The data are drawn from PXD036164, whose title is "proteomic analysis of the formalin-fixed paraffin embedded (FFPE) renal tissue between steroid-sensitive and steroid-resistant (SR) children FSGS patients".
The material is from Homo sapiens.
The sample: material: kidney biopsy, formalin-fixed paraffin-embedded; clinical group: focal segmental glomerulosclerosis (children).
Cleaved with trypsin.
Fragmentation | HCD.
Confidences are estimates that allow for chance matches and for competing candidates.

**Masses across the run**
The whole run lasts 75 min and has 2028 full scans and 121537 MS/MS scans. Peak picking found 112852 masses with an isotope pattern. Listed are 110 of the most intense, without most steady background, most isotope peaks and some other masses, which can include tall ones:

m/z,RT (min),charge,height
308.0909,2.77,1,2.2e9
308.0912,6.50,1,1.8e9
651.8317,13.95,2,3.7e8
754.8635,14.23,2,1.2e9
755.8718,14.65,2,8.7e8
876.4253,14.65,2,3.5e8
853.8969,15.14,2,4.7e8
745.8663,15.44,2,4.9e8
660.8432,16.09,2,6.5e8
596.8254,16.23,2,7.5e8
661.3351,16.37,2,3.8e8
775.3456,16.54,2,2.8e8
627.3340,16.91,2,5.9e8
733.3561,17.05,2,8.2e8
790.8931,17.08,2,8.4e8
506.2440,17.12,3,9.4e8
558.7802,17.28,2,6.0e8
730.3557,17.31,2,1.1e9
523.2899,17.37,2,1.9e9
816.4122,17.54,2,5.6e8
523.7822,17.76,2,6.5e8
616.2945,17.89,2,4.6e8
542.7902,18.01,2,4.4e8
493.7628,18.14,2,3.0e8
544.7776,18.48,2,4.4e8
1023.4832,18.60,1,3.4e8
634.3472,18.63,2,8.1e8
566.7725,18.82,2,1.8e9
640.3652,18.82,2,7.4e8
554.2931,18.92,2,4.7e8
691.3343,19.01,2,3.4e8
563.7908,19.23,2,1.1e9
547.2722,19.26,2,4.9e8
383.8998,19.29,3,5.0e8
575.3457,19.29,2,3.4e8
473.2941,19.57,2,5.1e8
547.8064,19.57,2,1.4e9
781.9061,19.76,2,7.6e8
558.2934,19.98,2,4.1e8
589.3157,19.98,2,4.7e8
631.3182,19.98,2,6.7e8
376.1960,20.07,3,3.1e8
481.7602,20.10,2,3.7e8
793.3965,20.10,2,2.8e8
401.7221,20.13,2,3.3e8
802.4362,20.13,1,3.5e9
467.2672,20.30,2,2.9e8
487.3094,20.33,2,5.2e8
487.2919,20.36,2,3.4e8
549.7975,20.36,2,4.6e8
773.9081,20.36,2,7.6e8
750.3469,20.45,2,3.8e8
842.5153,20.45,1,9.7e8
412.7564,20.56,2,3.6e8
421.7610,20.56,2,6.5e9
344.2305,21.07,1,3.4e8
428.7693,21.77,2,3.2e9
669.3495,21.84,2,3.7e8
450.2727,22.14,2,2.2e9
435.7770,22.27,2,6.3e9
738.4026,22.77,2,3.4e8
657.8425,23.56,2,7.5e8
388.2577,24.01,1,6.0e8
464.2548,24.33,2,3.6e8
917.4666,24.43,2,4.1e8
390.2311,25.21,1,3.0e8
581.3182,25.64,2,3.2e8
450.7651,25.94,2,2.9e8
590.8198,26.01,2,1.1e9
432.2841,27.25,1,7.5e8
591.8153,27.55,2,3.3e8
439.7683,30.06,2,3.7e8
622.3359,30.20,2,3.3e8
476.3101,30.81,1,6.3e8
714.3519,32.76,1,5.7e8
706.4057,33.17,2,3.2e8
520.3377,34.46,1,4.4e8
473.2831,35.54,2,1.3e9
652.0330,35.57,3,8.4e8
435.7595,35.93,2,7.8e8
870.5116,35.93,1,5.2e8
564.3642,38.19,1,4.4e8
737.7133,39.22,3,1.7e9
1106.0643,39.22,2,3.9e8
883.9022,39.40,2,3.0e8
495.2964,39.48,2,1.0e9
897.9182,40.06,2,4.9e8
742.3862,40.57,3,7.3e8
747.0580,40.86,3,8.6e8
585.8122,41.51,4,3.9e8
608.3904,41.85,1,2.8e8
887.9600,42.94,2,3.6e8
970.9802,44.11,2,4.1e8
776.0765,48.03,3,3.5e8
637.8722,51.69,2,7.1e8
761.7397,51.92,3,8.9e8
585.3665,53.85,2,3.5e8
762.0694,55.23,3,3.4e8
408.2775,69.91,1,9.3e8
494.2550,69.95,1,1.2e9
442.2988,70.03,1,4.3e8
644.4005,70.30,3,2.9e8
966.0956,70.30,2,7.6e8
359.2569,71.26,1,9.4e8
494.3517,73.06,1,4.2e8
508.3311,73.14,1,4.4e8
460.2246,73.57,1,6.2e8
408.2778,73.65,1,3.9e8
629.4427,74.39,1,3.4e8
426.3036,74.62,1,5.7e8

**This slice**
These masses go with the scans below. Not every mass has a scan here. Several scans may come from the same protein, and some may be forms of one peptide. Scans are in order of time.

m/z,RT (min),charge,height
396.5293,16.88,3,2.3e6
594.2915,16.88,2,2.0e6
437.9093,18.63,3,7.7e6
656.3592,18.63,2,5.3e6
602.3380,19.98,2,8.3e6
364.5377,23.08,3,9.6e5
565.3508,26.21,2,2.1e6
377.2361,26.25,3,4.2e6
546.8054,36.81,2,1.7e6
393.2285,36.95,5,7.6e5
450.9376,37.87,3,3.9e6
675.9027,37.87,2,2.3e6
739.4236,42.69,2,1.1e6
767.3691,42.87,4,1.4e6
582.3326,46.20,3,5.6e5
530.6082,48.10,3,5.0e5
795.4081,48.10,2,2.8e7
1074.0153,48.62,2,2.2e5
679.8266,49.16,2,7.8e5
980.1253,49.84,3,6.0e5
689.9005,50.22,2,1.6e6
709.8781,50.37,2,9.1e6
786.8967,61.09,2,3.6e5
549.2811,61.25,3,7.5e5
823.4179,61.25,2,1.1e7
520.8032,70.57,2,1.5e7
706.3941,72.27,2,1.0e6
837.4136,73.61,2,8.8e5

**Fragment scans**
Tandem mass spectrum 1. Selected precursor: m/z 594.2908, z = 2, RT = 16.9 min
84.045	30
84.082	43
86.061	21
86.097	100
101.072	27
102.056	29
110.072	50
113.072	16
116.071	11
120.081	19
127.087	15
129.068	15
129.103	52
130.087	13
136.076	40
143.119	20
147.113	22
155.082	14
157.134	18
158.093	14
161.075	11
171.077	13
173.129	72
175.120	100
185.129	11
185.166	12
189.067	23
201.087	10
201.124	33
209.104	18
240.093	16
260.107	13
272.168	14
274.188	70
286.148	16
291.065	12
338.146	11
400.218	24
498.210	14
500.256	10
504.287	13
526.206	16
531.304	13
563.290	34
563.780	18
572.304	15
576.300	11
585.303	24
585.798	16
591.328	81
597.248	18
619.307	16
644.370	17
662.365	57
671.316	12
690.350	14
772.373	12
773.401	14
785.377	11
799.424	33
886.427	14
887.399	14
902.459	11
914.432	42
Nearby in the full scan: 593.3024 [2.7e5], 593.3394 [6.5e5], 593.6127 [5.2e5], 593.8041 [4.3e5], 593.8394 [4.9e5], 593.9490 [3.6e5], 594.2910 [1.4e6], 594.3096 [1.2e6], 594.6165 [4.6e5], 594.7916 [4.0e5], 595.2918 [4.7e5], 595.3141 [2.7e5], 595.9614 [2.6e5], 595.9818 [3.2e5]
Peptide call: GMAEHAPATFR - 99%
Source protein: N-acetyltransferase 8 (NAT8, Q9UHE5) (or a close relative)
Ion assignments: 84.045 -> immonium E-H2O | 102.056 -> immonium E | 110.072 -> immonium H | 120.081 -> immonium F | 158.093 -> y1-NH3 | 161.075 -> a2 | 175.120 -> y1 | 189.067 -> b2 | 260.107 -> b3 | 338.146 -> internal AEH | 400.218 -> y7++ | 500.256 -> y9++ | 526.206 -> b5 | 591.328 -> y5 | 597.248 -> b6 | 662.365 -> y6 | 799.424 -> y7

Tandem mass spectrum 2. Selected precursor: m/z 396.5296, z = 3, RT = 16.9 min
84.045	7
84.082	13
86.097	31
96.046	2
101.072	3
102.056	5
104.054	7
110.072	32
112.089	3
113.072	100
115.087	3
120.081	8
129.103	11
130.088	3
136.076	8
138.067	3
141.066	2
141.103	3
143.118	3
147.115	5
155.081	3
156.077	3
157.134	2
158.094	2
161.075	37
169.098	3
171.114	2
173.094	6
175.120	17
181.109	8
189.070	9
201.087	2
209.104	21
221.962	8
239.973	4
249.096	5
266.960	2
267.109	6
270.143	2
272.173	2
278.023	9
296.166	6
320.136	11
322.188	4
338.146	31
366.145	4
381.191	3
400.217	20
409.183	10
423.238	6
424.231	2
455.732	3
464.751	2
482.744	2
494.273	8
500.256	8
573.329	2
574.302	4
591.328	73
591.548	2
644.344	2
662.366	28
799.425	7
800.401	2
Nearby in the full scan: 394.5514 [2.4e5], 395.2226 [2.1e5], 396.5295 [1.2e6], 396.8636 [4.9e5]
The same neutral mass as scan 1, in a different charge state and at about the same time. Recurring here: scan 1's b2, y1, y5, y6, y7, y7++ and y9++.
Peptide call: GMAEHAPATFR - 99%
Source protein: N-acetyltransferase 8 (NAT8, Q9UHE5) (or a close relative)
Ion assignments: 84.045 -> immonium E-H2O | 102.056 -> immonium E | 104.054 -> immonium M | 110.072 -> immonium H | 112.089 -> immonium R-NH3 | 120.081 -> immonium F | 141.103 -> internal AP-CO | 155.081 -> internal AT-H2O | 158.094 -> y1-NH3 | 161.075 -> a2 | 169.098 -> internal AP | 173.094 -> internal AT | 175.120 -> y1 | 181.109 -> internal HA-CO | 189.070 -> b2 | 201.087 -> internal AE | 209.104 -> internal HA | 267.109 -> internal EH | 296.166 -> y5++ | 320.136 -> internal AEH-H2O | 322.188 -> y2 | 338.146 -> internal AEH | 400.217 -> y7++ | 409.183 -> internal AEHA | 423.238 -> y3 | 455.732 -> y8-H2O++ | 494.273 -> y4 | 500.256 -> y9++ | 574.302 -> y5-NH3 | 591.328 -> y5 | 662.366 -> y6 | 799.425 -> y7

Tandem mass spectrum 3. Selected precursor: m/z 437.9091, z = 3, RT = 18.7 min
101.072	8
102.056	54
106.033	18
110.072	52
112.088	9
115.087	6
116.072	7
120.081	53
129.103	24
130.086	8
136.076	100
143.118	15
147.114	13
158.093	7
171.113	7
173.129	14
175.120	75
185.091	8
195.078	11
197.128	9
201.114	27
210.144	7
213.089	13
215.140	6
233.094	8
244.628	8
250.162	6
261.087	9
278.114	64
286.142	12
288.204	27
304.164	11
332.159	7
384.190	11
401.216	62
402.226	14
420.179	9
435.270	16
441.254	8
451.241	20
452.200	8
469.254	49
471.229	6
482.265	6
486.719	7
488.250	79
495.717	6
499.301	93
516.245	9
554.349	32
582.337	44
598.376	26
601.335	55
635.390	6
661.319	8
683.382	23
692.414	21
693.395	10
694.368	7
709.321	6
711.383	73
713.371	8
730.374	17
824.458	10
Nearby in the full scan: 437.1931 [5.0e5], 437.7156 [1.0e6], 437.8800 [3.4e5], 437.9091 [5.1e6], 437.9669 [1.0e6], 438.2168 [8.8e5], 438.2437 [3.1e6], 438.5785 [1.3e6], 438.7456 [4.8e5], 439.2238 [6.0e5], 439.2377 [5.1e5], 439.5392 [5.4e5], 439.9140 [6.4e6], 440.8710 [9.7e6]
Peptide call: RPGASLELSPER - 99%
Source protein: Hydroxyproline dehydrogenase (PRODH2, Q9UF12)
Ion assignments: 102.056 -> immonium E | 112.088 -> immonium R-NH3 | 158.093 -> y1-NH3 | 175.120 -> y1 | 201.114 -> y3++ | 244.628 -> y4++ | 304.164 -> y2 | 384.190 -> y3-NH3 | 401.216 -> y3 | 451.241 -> b5-H2O | 469.254 -> b5 | 471.229 -> y4-NH3 | 488.250 -> y4 | 582.337 -> b6 | 601.335 -> y5 | 683.382 -> a7 | 711.383 -> b7 | 730.374 -> y6 | 824.458 -> b8

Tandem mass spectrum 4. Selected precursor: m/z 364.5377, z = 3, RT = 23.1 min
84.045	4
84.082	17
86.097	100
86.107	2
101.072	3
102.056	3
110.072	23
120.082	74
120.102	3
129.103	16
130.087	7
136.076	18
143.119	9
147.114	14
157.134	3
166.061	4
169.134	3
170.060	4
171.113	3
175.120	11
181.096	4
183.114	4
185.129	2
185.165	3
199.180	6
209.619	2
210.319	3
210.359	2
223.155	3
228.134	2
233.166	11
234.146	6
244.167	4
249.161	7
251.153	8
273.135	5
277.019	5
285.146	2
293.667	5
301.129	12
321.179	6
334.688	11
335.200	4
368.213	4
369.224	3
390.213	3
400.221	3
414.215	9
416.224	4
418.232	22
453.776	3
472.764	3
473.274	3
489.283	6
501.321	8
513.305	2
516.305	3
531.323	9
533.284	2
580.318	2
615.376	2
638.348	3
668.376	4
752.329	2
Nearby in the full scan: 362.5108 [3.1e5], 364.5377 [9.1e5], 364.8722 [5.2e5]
Peptide call: FIYHLPSSK - 99%
Source protein: N-acetyltransferase 8 (NAT8, Q9UHE5)
Ion assignments: 84.082 -> immonium K-NH3 | 86.097 -> immonium L/I | 110.072 -> immonium H | 120.082 -> immonium F | 129.103 -> y1-H2O | 130.087 -> y1-NH3 | 136.076 -> immonium Y | 147.114 -> y1 | 209.619 -> y4++ | 223.155 -> internal HL-CO | 233.166 -> a2 | 234.146 -> y2 | 251.153 -> internal HL | 273.135 -> internal YH-CO | 301.129 -> internal YH | 321.179 -> y3 | 334.688 -> y6++ | 400.221 -> y4-H2O | 414.215 -> internal IYH | 416.224 -> y7++ | 418.232 -> y4 | 472.764 -> y8++ | 513.305 -> y5-H2O | 668.376 -> y6

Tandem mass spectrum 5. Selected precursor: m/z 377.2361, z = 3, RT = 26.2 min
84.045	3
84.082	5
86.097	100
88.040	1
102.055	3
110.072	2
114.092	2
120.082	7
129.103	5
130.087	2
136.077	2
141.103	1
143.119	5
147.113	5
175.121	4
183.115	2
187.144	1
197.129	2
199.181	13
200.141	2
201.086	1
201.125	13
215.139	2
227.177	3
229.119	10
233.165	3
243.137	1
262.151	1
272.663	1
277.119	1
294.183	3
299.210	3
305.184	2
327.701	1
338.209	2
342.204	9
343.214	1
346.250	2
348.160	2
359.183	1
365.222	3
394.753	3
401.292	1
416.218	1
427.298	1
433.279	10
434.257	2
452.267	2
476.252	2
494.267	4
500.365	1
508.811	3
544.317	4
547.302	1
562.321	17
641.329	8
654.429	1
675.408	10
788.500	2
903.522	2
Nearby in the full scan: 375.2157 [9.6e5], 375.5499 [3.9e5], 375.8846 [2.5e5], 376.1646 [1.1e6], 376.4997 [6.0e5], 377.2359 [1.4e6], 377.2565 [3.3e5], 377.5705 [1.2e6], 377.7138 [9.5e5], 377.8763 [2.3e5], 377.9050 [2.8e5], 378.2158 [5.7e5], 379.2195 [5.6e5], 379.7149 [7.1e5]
Peptide call: ILDLIESGK[Methyl]K - 85%
Source protein: Aldehyde dehydrogenase 1A1 (ALDH1A1, P00352)
Ion assignments: 84.045 -> immonium E-H2O | 84.082 -> immonium K-NH3 | 86.097 -> immonium L/I | 88.040 -> immonium D | 102.055 -> immonium E | 129.103 -> y1-H2O | 130.087 -> y1-NH3 | 147.113 -> y1 | 199.181 -> a2 | 200.141 -> internal GK[Methyl] | 201.125 -> internal LD-CO | 215.139 -> internal IE-CO | 227.177 -> b2 | 229.119 -> internal LD | 243.137 -> internal IE | 272.663 -> y5-H2O++ | 338.209 -> y6++ | 342.204 -> b3 | 346.250 -> y3 | 394.753 -> y7++ | 416.218 -> internal ESGK[Methyl] | 433.279 -> y4 | 452.267 -> y8++ | 508.811 -> y9++ | 544.317 -> y5-H2O | 562.321 -> y5 | 675.408 -> y6 | 788.500 -> y7 | 903.522 -> y8

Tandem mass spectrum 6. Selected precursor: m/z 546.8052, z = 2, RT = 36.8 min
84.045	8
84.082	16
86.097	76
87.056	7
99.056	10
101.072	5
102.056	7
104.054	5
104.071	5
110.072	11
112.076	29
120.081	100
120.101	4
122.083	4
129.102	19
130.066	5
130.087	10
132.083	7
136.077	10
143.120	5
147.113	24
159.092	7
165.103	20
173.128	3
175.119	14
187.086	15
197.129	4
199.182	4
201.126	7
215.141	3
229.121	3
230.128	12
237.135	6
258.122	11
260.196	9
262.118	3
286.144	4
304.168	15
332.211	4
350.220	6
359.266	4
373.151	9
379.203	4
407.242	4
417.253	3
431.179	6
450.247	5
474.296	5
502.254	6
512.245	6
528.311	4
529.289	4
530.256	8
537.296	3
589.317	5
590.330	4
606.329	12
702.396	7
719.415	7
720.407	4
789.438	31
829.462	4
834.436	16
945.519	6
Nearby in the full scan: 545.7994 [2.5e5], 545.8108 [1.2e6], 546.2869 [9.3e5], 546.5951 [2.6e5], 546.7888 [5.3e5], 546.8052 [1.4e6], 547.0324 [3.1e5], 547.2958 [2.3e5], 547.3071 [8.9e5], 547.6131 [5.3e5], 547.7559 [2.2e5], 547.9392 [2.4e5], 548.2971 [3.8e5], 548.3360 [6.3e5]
Peptide call: FK[Formyl]SLDDVIK - 90%
Source protein: Aldehyde dehydrogenase 1A1 (ALDH1A1, P00352)
Ion assignments: 84.082 -> immonium K-NH3 | 86.097 -> immonium L/I | 120.081 -> immonium F | 129.102 -> y1-H2O | 130.087 -> y1-NH3 | 147.113 -> y1 | 173.128 -> internal SL-CO | 201.126 -> internal SL | 260.196 -> y2 | 304.168 -> b2 | 359.266 -> y3 | 431.179 -> internal SLDD | 474.296 -> y4 | 589.317 -> y5 | 702.396 -> y6 | 789.438 -> y7 | 945.519 -> y8

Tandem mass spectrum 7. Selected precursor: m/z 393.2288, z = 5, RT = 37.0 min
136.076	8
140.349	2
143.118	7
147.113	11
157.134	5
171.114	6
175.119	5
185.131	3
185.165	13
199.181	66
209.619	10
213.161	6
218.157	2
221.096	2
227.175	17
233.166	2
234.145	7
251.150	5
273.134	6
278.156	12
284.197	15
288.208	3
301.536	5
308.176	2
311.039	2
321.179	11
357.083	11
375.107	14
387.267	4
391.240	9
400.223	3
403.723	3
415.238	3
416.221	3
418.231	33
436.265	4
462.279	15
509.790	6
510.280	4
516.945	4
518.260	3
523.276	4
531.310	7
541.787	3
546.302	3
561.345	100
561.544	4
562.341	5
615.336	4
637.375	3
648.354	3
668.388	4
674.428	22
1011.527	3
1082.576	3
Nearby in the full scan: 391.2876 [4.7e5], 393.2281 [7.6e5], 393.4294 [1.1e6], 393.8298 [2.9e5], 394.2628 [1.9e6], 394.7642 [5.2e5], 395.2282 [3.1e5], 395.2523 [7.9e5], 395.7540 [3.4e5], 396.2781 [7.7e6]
Relative to scan 4, this peptide measures about 870.52 Da heavier. Shared peaks include that scan's y1, y2, y3, y4, y4++ and y7++.
Peptide call: LVALHTVHFIYHLPSSK - 99%
Source protein: N-acetyltransferase 8 (NAT8, Q9UHE5)
Ion assignments: 136.076 -> immonium Y | 147.113 -> y1 | 185.165 -> a2 | 209.619 -> y4++ | 213.161 -> b2 | 234.145 -> y2 | 284.197 -> b3 | 321.179 -> y3 | 400.223 -> y4-H2O | 416.221 -> y7++ | 418.231 -> y4 | 436.265 -> b8++ | 509.790 -> b9++ | 531.310 -> y5 | 546.302 -> y9++

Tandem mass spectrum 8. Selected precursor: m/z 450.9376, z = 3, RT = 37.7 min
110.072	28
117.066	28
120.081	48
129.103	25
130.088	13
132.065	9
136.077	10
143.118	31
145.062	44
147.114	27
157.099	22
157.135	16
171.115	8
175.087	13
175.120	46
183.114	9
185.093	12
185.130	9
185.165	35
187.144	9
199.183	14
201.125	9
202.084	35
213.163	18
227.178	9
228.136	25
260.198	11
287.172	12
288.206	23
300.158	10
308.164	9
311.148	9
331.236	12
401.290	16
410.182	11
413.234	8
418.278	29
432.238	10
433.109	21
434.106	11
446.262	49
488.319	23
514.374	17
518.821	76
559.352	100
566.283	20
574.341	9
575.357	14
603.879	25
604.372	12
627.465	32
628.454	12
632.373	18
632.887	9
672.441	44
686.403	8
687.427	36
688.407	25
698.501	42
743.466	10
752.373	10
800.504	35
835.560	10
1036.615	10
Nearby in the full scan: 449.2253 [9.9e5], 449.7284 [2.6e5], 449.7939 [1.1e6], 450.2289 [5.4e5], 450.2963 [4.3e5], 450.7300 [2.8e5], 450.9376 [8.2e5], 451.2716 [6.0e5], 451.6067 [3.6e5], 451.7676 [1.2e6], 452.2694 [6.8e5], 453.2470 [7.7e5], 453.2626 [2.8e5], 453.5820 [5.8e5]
Peptide call: SGGLGGSHALLLLR - 99%
Source protein: Leucine-rich PPR motif-containing protein, mitochondrial (LRPPRC, P42704)
Ion assignments: 110.072 -> immonium H | 117.066 -> a2 | 145.062 -> b2 | 175.120 -> y1 | 202.084 -> b3 | 288.206 -> y2 | 401.290 -> y3 | 418.278 -> y7++ | 514.374 -> y4 | 518.821 -> y10++ | 575.357 -> y11++ | 603.879 -> y12++ | 627.465 -> y5 | 632.373 -> y13++ | 698.501 -> y6 | 835.560 -> y7 | 1036.615 -> y10
Probably co-isolated: VGALASLIR (2+, m/z 450.29): 157.099 -> b2 | 228.136 -> b3 | 488.319 -> y4 | 672.441 -> y6 | 800.504 -> y8

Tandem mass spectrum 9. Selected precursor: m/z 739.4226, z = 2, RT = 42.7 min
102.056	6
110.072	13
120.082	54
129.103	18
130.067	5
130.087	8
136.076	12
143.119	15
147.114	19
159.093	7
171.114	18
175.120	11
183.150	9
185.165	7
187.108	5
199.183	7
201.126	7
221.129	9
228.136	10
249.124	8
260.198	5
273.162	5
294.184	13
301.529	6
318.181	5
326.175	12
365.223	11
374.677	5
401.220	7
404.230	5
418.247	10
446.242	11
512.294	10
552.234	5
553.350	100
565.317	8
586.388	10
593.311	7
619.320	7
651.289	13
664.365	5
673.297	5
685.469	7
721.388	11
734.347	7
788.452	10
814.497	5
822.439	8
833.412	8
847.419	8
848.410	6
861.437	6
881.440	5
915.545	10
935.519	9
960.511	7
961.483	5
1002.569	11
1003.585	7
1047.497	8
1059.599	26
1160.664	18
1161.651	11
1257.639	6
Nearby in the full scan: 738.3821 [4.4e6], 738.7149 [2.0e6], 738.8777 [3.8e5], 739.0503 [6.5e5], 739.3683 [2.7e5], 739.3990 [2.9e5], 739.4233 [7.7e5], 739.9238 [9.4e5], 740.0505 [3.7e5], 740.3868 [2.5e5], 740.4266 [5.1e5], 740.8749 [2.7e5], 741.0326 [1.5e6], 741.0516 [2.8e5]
Peptide call: VAFTGSTEVGK[Formyl]LIK - 90%
Source protein: Aldehyde dehydrogenase 1A1 (ALDH1A1, P00352)
Ion assignments: 102.056 -> immonium E | 120.082 -> immonium F | 129.103 -> y1-H2O | 130.087 -> y1-NH3 | 143.119 -> a2 | 147.114 -> y1 | 171.114 -> b2 | 260.198 -> y2 | 318.181 -> b3 | 401.220 -> b4-H2O | 586.388 -> y5 | 685.469 -> y6 | 814.497 -> y7 | 915.545 -> y8 | 1002.569 -> y9 | 1059.599 -> y10 | 1160.664 -> y11

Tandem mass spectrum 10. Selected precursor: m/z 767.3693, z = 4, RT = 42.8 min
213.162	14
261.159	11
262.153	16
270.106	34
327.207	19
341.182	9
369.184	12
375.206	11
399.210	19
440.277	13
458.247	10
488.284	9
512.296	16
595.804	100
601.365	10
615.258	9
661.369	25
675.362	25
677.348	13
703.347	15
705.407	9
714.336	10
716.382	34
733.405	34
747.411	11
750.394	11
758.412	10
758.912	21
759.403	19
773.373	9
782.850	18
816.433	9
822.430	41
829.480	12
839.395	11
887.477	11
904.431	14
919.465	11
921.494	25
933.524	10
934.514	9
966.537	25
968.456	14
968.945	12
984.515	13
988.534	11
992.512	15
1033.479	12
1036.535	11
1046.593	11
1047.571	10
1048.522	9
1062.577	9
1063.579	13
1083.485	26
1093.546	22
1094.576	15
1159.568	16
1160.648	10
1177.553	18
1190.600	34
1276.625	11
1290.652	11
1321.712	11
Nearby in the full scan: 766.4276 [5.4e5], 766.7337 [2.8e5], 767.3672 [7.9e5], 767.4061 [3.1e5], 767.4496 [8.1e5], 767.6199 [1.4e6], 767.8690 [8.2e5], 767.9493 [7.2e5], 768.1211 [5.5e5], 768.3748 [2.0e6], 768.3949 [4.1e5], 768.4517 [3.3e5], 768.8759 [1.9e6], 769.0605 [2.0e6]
Peptide call: no confident match

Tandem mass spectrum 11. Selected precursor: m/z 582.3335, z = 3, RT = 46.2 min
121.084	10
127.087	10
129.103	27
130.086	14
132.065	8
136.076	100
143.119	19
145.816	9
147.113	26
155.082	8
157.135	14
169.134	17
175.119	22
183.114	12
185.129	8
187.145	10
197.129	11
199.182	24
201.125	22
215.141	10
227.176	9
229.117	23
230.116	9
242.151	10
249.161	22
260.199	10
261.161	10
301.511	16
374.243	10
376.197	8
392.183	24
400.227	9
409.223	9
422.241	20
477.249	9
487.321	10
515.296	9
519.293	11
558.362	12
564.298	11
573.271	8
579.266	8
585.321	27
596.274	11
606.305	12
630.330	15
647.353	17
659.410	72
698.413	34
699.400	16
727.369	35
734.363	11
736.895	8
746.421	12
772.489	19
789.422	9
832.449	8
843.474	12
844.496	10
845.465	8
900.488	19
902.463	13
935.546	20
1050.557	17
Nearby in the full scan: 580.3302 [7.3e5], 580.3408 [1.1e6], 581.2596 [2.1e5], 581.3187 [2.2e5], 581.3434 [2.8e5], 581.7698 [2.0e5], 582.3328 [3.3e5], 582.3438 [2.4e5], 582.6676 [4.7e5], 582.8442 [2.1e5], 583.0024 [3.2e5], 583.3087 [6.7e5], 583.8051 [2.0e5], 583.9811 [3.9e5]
Peptide call: IAK[Methyl]EEIFGPVQQIMK - 55%; alternatively IAKE[Methyl]EIFGPVQQIMK - 15%; alternatively IAKEE[Methyl]IFGPVQQIMK - 15%
Positional isomers that this scan does not fully resolve.
Source protein: Aldehyde dehydrogenase 1A1 (ALDH1A1, P00352)
Ion assignments for the leading candidate: 129.103 -> y1-H2O | 130.086 -> y1-NH3 | 147.113 -> y1 | 157.135 -> a2 | 185.129 -> b2 | 422.241 -> y7++ | 519.293 -> y4 | 585.321 -> b5 | 630.330 -> y5-NH3 | 647.353 -> y5 | 698.413 -> b6 | 746.421 -> y6 | 843.474 -> y7 | 845.465 -> b7 | 900.488 -> y8

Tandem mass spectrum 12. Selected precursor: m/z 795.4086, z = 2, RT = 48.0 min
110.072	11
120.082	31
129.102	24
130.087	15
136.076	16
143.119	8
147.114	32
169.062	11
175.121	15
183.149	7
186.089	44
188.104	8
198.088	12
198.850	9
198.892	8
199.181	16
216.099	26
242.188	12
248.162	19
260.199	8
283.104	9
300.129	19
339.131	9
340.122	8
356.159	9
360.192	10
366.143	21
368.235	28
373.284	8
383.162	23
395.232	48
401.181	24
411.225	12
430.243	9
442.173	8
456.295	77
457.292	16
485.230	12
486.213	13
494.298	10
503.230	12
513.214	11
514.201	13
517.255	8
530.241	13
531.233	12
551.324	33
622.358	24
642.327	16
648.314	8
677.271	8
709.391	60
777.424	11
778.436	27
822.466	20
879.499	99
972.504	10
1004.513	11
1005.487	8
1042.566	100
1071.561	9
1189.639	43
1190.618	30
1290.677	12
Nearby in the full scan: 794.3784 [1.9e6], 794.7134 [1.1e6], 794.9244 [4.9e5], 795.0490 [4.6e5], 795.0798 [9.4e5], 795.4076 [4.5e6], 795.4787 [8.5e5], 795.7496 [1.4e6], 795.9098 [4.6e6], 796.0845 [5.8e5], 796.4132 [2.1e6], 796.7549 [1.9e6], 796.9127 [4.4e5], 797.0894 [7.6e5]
Peptide call: ANNTFYGLSAGVFTK - 99%
Source protein: Aldehyde dehydrogenase 1A1 (ALDH1A1, P00352)
Ion assignments: 120.082 -> immonium F | 129.102 -> y1-H2O | 130.087 -> y1-NH3 | 136.076 -> immonium Y | 147.114 -> y1 | 169.062 -> b2-NH3 | 186.089 -> b2 | 188.104 -> internal NT-CO | 198.088 -> internal NT-H2O | 216.099 -> internal NT | 248.162 -> y2 | 283.104 -> b3-NH3 | 300.129 -> b3 | 395.232 -> y3 | 401.181 -> b4 | 494.298 -> y4 | 530.241 -> b5-H2O | 551.324 -> y5 | 622.358 -> y6 | 709.391 -> y7 | 822.466 -> y8 | 879.499 -> y9 | 1042.566 -> y10 | 1189.639 -> y11 | 1290.677 -> y12

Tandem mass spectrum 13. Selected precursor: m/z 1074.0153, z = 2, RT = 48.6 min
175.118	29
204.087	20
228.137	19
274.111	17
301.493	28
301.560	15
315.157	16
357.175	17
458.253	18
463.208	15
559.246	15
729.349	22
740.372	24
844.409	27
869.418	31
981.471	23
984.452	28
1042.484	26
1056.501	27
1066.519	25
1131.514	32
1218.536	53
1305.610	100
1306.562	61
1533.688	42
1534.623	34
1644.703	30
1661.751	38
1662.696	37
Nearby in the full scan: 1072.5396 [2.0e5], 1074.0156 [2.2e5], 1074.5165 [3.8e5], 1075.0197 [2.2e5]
Peptide call: LGESVQDLSSFDEYSSE[Methyl]LK - 60%; alternatively LGESVQDLSSFDEYSSELK[Methyl] - 20%
Positional isomers that this scan does not fully resolve.
Source protein: V-type proton ATPase subunit H (ATP6V1H, Q9UI12), if the peptide is right
Ion assignments for the leading candidate: 357.175 -> internal QDL | 729.349 -> b7 | 740.372 -> y6 | 869.418 -> y7 | 984.452 -> y8 | 1131.514 -> y9 | 1218.536 -> y10 | 1305.610 -> y11 | 1533.688 -> y13 | 1644.703 -> y14-NH3 | 1661.751 -> y14

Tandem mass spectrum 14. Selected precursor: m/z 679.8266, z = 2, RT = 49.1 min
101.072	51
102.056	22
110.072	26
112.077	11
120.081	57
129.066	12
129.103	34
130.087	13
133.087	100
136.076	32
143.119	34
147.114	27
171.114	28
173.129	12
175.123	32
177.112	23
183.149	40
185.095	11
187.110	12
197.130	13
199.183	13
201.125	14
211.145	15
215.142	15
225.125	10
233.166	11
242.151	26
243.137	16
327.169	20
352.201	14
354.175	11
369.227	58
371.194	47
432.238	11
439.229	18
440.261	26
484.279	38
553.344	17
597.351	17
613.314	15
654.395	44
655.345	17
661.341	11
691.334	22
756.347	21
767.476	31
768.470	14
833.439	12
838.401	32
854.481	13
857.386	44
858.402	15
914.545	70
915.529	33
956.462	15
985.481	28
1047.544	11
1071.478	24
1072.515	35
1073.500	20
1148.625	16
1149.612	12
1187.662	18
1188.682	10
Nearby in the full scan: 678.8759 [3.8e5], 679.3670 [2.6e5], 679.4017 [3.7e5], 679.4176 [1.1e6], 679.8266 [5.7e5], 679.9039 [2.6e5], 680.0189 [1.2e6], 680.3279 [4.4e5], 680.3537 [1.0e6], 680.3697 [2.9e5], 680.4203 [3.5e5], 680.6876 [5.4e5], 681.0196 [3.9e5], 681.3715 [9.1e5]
Peptide call: TGQSFFC[Carbamidomethyl]VWAR - 90%
Source protein: N-acetyltransferase 8 (NAT8, Q9UHE5)
Ion assignments: 101.072 -> immonium Q | 120.081 -> immonium F | 175.123 -> y1 | 432.238 -> y3 | 691.334 -> y5 | 838.401 -> y6 | 985.481 -> y7 | 1072.515 -> y8
Probably co-isolated: IQEIIEQLDVTTSEYEK (3+, m/z 680.02): 147.114 -> y1 | 242.151 -> b2 | 371.194 -> b3 | 484.279 -> b4 | 756.347 -> y6 | 956.462 -> y8

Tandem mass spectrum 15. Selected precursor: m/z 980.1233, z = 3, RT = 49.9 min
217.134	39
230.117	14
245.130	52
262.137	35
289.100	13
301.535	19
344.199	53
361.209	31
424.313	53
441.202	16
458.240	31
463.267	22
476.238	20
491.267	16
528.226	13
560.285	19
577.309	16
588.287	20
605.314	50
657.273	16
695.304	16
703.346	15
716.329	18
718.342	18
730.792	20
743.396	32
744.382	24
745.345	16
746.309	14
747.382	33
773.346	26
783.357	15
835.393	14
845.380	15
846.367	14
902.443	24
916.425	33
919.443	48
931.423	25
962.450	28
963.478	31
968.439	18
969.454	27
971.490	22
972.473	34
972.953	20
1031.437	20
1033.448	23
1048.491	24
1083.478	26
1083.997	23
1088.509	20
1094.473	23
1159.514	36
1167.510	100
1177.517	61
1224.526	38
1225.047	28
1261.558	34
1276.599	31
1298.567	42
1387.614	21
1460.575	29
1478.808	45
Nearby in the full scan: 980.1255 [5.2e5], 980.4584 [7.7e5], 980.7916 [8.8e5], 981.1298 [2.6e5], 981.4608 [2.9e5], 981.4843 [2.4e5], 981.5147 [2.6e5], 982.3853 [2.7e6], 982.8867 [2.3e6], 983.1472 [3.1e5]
Peptide call: FPVFNPATEEELC[Carbamidomethyl]QVEEGDK[Methyl]EDVDK - 65%; alternatively FPVFNPATEEELC[Carbamidomethyl]QVEEGDKE[Methyl]DVDK - 20%
Positional isomers that this scan does not fully resolve.
Source protein: Aldehyde dehydrogenase 1A1 (ALDH1A1, P00352)
Ion assignments for the leading candidate: 217.134 -> a2 | 245.130 -> b2 | 262.137 -> y2 | 289.100 -> internal C[Carbamidomethyl]Q | 344.199 -> b3 | 361.209 -> y3 | 458.240 -> internal PVFN | 476.238 -> y4 | 491.267 -> b4 | 588.287 -> b5-NH3 | 605.314 -> b5 | 657.273 -> internal PATEEE | 747.382 -> y6 | 845.380 -> y7-NH3 | 919.443 -> y8 | 968.439 -> y16++ | 1031.437 -> y9-NH3 | 1048.491 -> y9 | 1083.478 -> y18++ | 1159.514 -> y10-H2O | 1167.510 -> b20++ | 1177.517 -> y10 | 1224.526 -> y21++ | 1261.558 -> b11 | 1276.599 -> y11 | 1387.614 -> y12-NH3

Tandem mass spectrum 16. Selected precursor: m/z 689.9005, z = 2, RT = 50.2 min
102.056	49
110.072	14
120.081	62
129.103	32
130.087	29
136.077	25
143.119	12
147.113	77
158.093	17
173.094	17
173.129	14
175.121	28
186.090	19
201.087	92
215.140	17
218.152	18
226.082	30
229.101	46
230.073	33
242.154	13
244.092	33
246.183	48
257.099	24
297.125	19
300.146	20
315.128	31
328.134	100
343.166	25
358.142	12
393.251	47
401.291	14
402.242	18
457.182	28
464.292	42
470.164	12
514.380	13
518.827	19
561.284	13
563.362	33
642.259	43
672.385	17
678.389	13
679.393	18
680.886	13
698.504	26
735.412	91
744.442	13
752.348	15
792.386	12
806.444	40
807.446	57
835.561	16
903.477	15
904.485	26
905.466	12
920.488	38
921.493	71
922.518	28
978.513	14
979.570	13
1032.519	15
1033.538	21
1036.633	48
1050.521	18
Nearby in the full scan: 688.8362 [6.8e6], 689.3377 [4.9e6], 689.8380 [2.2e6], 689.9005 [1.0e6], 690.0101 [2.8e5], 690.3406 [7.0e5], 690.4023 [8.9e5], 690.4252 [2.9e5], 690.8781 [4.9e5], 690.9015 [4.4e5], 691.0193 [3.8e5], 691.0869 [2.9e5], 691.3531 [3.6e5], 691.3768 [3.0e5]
Peptide call: [Formyl]-SGGLGGSHALLLLR - 35%
Source protein: Leucine-rich PPR motif-containing protein, mitochondrial (LRPPRC, P42704), if the peptide is right
Ion assignments: 110.072 -> immonium H | 158.093 -> y1-NH3 | 175.121 -> y1 | 343.166 -> b4 | 401.291 -> y3 | 514.380 -> y4 | 518.827 -> y10++ | 680.886 -> precursor-H2O++ | 698.504 -> y6 | 752.348 -> b9 | 835.561 -> y7 | 978.513 -> b11 | 1036.633 -> y10

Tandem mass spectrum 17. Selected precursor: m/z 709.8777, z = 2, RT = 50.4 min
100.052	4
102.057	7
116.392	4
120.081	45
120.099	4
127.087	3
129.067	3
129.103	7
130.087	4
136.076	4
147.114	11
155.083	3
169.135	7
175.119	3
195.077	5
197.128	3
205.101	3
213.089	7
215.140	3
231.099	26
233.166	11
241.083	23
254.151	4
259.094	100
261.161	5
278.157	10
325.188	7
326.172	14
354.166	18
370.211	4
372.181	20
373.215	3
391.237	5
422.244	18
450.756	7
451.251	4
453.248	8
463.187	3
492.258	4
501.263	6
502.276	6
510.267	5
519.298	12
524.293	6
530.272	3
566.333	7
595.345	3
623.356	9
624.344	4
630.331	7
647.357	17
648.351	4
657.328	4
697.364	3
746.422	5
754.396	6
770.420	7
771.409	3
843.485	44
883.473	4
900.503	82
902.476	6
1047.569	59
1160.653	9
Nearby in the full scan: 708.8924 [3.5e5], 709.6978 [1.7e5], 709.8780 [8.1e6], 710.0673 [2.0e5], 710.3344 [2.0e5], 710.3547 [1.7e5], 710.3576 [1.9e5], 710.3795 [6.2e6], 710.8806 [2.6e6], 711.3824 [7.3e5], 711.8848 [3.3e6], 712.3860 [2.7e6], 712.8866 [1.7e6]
Peptide call: EEIFGPVQQIMK - 99%
Source protein: Aldehyde dehydrogenase 1A1 (ALDH1A1, P00352)
Ion assignments: 102.057 -> a1 | 120.081 -> immonium F | 127.087 -> internal GP-CO | 129.103 -> y1-H2O | 130.087 -> y1-NH3 | 147.114 -> y1 | 155.083 -> internal GP | 169.135 -> internal PV-CO | 197.128 -> internal PV | 231.099 -> a2 | 233.166 -> internal IF-CO | 241.083 -> b2-H2O | 254.151 -> internal GPV | 259.094 -> b2 | 261.161 -> internal IF | 278.157 -> y2 | 325.188 -> internal PVQ | 354.166 -> b3-H2O | 370.211 -> internal QQI | 372.181 -> b3 | 391.237 -> y3 | 422.244 -> y7++ | 450.756 -> y8++ | 453.248 -> internal PVQQ | 502.276 -> y4-NH3 | 519.298 -> y4 | 524.293 -> y9++ | 566.333 -> internal PVQQI | 630.331 -> y5-NH3 | 647.357 -> y5 | 746.422 -> y6 | 754.396 -> b7-H2O | 843.485 -> y7 | 883.473 -> y8-NH3 | 900.503 -> y8 | 1047.569 -> y9 | 1160.653 -> y10

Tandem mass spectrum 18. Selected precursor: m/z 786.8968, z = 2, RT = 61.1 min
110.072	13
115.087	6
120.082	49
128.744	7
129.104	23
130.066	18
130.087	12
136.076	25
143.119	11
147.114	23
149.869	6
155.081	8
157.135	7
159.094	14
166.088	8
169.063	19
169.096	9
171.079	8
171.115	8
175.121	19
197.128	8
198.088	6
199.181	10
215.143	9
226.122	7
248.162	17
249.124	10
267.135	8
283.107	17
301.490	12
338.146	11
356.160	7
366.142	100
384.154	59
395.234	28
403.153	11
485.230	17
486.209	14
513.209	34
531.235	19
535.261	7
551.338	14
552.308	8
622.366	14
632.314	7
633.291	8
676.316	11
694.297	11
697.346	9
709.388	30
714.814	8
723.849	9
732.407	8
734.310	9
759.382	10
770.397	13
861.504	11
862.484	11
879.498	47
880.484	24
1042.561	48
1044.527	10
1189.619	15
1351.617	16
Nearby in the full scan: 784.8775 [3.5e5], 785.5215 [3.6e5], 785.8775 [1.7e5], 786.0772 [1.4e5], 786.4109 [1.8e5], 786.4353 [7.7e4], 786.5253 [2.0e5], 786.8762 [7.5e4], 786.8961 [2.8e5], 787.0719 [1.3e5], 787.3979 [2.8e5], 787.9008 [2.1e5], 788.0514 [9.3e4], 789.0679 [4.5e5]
Against scan 12, this peptide measures about 17.02 Da lighter. Shared peaks include scan 12's y1, y2, y3, y6, y7, y9, y10 and y11. Shifted by that mass: scan 12's b2 to 169.063, b3 to 283.107, b4 to 384.154.
Peptide call: AN[Ammonia-loss]NTFYGLSAGVFTK - 60%; alternatively ANN[Ammonia-loss]TFYGLSAGVFTK - 15%
Positional isomers that this scan does not fully resolve.
Source protein: Aldehyde dehydrogenase 1A1 (ALDH1A1, P00352), if the peptide is right
Ion assignments for the leading candidate: 120.082 -> immonium F | 129.104 -> y1-H2O | 130.087 -> y1-NH3 | 136.076 -> immonium Y | 143.119 -> internal GL-CO | 147.114 -> y1 | 169.063 -> b2 | 171.115 -> internal GL | 248.162 -> y2 | 249.124 -> internal TF | 283.107 -> b3 | 356.160 -> a4 | 366.142 -> b4-H2O | 384.154 -> b4 | 395.234 -> y3 | 513.209 -> b5-H2O | 622.366 -> y6 | 694.297 -> b6 | 709.388 -> y7 | 861.504 -> y9-H2O | 862.484 -> y9-NH3 | 879.498 -> y9 | 1042.561 -> y10 | 1189.619 -> y11

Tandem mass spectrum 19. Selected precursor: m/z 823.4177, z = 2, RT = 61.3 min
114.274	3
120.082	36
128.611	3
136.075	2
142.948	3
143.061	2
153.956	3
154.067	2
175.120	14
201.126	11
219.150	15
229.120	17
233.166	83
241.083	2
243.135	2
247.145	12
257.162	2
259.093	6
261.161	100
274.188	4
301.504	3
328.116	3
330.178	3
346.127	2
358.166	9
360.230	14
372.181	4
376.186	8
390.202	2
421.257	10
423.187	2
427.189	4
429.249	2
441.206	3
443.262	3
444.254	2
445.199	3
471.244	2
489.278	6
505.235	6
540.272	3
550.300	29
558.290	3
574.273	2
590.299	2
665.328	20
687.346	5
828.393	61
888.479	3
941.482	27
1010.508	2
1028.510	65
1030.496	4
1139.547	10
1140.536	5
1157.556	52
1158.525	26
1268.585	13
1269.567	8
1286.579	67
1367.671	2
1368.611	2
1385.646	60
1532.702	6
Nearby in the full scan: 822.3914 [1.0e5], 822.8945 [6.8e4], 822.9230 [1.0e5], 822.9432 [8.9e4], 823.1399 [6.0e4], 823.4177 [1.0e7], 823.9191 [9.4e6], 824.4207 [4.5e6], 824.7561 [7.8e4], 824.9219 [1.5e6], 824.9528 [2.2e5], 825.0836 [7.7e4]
Peptide call: IFVEESIYDEFVR - 99%
Source protein: Aldehyde dehydrogenase 1A1 (ALDH1A1, P00352)
Ion assignments: 120.082 -> immonium F | 136.075 -> immonium Y | 175.120 -> y1 | 201.126 -> internal SI | 219.150 -> internal FV-CO | 229.120 -> internal VE | 233.166 -> a2 | 241.083 -> internal EE-H2O | 247.145 -> internal FV | 257.162 -> y2-NH3 | 259.093 -> internal EE | 261.161 -> b2 | 274.188 -> y2 | 328.116 -> internal EES-H2O | 346.127 -> internal EES | 360.230 -> b3 | 376.186 -> internal FVE | 421.257 -> y3 | 471.244 -> y7++ | 489.278 -> b4 | 505.235 -> internal FVEE | 550.300 -> y4 | 665.328 -> y5 | 687.346 -> b6-H2O | 828.393 -> y6 | 941.482 -> y7 | 1010.508 -> y8-H2O | 1028.510 -> y8 | 1139.547 -> y9-H2O | 1140.536 -> y9-NH3 | 1157.556 -> y9 | 1268.585 -> y10-H2O | 1269.567 -> y10-NH3 | 1286.579 -> y10 | 1367.671 -> y11-H2O | 1385.646 -> y11

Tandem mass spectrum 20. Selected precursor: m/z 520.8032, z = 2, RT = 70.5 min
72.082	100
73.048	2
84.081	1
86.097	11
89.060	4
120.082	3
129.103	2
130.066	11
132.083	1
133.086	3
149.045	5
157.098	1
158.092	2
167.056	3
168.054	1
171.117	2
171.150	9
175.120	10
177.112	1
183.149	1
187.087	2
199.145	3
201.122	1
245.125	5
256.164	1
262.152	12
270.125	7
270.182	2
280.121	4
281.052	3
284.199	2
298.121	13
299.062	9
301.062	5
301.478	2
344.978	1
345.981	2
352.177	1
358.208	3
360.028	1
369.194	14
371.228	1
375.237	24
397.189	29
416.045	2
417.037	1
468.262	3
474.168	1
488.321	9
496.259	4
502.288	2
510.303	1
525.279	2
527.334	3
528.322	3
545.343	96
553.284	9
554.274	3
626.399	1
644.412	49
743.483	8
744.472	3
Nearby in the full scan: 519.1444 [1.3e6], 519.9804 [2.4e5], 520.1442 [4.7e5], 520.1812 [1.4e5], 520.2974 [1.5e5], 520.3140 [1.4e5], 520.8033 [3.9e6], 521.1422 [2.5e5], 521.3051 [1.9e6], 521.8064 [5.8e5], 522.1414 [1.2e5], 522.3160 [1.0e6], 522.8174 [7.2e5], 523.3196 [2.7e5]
Peptide call: [Gln->pyro-Glu]-QWVVGLLSR - 99%
Source protein: N-acetyltransferase 8 (NAT8, Q9UHE5)
Ion assignments: 72.082 -> immonium V | 86.097 -> immonium L/I | 129.103 -> internal VG-CO | 157.098 -> internal VG | 158.092 -> y1-NH3 | 171.150 -> internal VV-CO | 175.120 -> y1 | 199.145 -> internal VV | 245.125 -> y2-NH3 | 262.152 -> y2 | 270.125 -> a2 | 270.182 -> internal VGL | 284.199 -> internal GLL | 298.121 -> b2 | 358.208 -> y3-NH3 | 369.194 -> a3 | 371.228 -> internal GLLS | 375.237 -> y3 | 397.189 -> b3 | 468.262 -> a4 | 488.321 -> y4 | 496.259 -> b4 | 527.334 -> y5-H2O | 528.322 -> y5-NH3 | 545.343 -> y5 | 553.284 -> b5 | 626.399 -> y6-H2O | 644.412 -> y6 | 743.483 -> y7

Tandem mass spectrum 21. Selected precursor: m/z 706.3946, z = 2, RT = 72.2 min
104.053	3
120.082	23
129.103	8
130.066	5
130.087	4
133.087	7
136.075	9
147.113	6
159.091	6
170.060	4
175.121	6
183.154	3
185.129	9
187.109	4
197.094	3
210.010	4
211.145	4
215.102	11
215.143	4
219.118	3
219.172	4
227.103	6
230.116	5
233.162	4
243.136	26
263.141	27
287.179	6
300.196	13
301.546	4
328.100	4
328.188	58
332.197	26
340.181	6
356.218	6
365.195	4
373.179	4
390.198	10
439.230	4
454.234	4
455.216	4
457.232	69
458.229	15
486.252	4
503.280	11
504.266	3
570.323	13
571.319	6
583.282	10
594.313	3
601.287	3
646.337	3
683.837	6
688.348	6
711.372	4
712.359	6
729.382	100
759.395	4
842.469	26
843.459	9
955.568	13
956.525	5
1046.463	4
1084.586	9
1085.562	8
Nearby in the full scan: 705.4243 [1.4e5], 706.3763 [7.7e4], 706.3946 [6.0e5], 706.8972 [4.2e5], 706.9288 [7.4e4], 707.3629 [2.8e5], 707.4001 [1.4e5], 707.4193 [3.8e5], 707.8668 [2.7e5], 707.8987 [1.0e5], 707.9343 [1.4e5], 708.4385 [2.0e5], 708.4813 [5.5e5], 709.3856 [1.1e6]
Peptide call: [Formyl]-SVLELIPELNEK - 90%
Source protein: Leucine-rich PPR motif-containing protein, mitochondrial (LRPPRC, P42704)
Ion assignments: 129.103 -> y1-H2O | 130.087 -> y1-NH3 | 147.113 -> y1 | 187.109 -> a2 | 197.094 -> b2-H2O | 211.145 -> internal IP | 215.102 -> b2 | 227.103 -> internal PE | 243.136 -> internal LE | 300.196 -> a3 | 328.188 -> b3 | 356.218 -> internal LEL | 365.195 -> y6++ | 373.179 -> y3-NH3 | 390.198 -> y3 | 454.234 -> internal PELN | 457.232 -> b4 | 486.252 -> y4-NH3 | 503.280 -> y4 | 570.323 -> b5 | 711.372 -> y6-H2O | 712.359 -> y6-NH3 | 729.382 -> y6 | 842.469 -> y7 | 1084.586 -> y9

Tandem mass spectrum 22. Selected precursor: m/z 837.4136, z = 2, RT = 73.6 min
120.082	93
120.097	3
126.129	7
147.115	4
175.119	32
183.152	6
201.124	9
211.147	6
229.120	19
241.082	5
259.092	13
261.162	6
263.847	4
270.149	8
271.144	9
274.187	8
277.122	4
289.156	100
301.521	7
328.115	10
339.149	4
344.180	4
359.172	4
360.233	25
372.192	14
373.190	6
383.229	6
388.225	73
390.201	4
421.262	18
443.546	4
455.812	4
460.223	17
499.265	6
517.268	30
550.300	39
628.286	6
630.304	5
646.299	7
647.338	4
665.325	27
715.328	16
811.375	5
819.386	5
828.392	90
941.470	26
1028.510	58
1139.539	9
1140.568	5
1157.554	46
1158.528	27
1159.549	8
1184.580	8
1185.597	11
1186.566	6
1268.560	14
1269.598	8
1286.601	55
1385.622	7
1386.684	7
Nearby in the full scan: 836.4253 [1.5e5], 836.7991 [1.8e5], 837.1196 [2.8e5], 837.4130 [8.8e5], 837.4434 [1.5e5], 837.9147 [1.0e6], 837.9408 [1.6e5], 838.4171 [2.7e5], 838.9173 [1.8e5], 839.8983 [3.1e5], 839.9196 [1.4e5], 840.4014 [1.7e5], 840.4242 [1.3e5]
Relative to scan 19, this peptide measures about 27.99 Da heavier. The peaks in common include that scan's y3, y4, y5, y6, y7, y8, y9 and y10. Moved by the same mass: scan 19's b2 to 289.156, b3 to 388.225, b4 to 517.268.
Peptide call: [Formyl]-IFVEESIYDEFVR - 90%
Source protein: Aldehyde dehydrogenase 1A1 (ALDH1A1, P00352)
Ion assignments: 120.082 -> immonium F | 175.119 -> y1 | 201.124 -> internal SI | 229.120 -> internal VE | 241.082 -> internal EE-H2O | 259.092 -> internal EE | 261.162 -> a2 | 271.144 -> b2-H2O | 274.187 -> y2 | 277.122 -> internal EF | 289.156 -> b2 | 360.233 -> a3 | 388.225 -> b3 | 421.262 -> y3 | 517.268 -> b4 | 550.300 -> y4 | 646.299 -> b5 | 665.325 -> y5 | 715.328 -> b6-H2O | 811.375 -> y6-NH3 | 828.392 -> y6 | 941.470 -> y7 | 1028.510 -> y8 | 1139.539 -> y9-H2O | 1157.554 -> y9 | 1286.601 -> y10

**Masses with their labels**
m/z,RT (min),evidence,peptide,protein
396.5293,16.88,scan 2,GMAEHAPATFR,NAT8 (or a close relative)
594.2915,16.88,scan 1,GMAEHAPATFR,NAT8 (or a close relative)
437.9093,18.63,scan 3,RPGASLELSPER,PRODH2
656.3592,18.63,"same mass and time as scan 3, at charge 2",RPGASLELSPER,PRODH2
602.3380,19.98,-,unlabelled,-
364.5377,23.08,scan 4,FIYHLPSSK,NAT8
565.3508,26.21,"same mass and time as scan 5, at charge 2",ILDLIESGK[Methyl]K,ALDH1A1
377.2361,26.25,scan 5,ILDLIESGK[Methyl]K,ALDH1A1
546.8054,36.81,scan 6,FK[Formyl]SLDDVIK,ALDH1A1
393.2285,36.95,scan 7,LVALHTVHFIYHLPSSK,NAT8
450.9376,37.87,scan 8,SGGLGGSHALLLLR,LRPPRC
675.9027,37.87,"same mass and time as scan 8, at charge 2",SGGLGGSHALLLLR,LRPPRC
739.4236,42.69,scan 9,VAFTGSTEVGK[Formyl]LIK,ALDH1A1
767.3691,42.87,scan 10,unlabelled,-
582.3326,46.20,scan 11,IAK[Methyl]EEIFGPVQQIMK (site uncertain),ALDH1A1
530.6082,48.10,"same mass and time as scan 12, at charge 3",ANNTFYGLSAGVFTK,ALDH1A1
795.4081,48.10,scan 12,ANNTFYGLSAGVFTK,ALDH1A1
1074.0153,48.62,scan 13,LGESVQDLSSFDEYSSE[Methyl]LK (uncertain),"ATP6V1H, if the peptide is right"
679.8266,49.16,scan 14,TGQSFFC[Carbamidomethyl]VWAR,NAT8
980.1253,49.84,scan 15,FPVFNPATEEELC[Carbamidomethyl]QVEEGDK[Methyl]EDVDK (site uncertain),ALDH1A1
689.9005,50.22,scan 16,[Formyl]-SGGLGGSHALLLLR (only a guess),"LRPPRC, if the peptide is right"
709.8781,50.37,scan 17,EEIFGPVQQIMK,ALDH1A1
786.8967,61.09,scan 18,AN[Ammonia-loss]NTFYGLSAGVFTK (uncertain),"ALDH1A1, if the peptide is right"
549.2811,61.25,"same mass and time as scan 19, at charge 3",IFVEESIYDEFVR,ALDH1A1
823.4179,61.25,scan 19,IFVEESIYDEFVR,ALDH1A1
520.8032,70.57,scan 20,[Gln->pyro-Glu]-QWVVGLLSR,NAT8
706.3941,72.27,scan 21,[Formyl]-SVLELIPELNEK,LRPPRC
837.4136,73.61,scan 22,[Formyl]-IFVEESIYDEFVR,ALDH1A1

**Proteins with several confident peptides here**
- Scans 1, 2, 4, 7, 14 and 20: 5 peptides of N-acetyltransferase 8 (NAT8, Q9UHE5). These scans cover residues 15-34 and 196-223 of its 227 residues. 1 of the peptides could also come from a close relative.
- Scans 5, 6, 9, 11, 12, 15, 17, 19 and 22: 8 peptides of Aldehyde dehydrogenase 1A1 (ALDH1A1, P00352). These scans cover residues 38-62, 242-255, 309-321, 354-363, 396-419 and 421-435 of its 501 residues. Scan 18 may belong here too.
- Scans 8 and 21: 2 peptides of Leucine-rich PPR motif-containing protein, mitochondrial (LRPPRC, P42704). These scans cover residues 115-128 and 1306-1317 of its 1394 residues. Scan 16 may belong here too.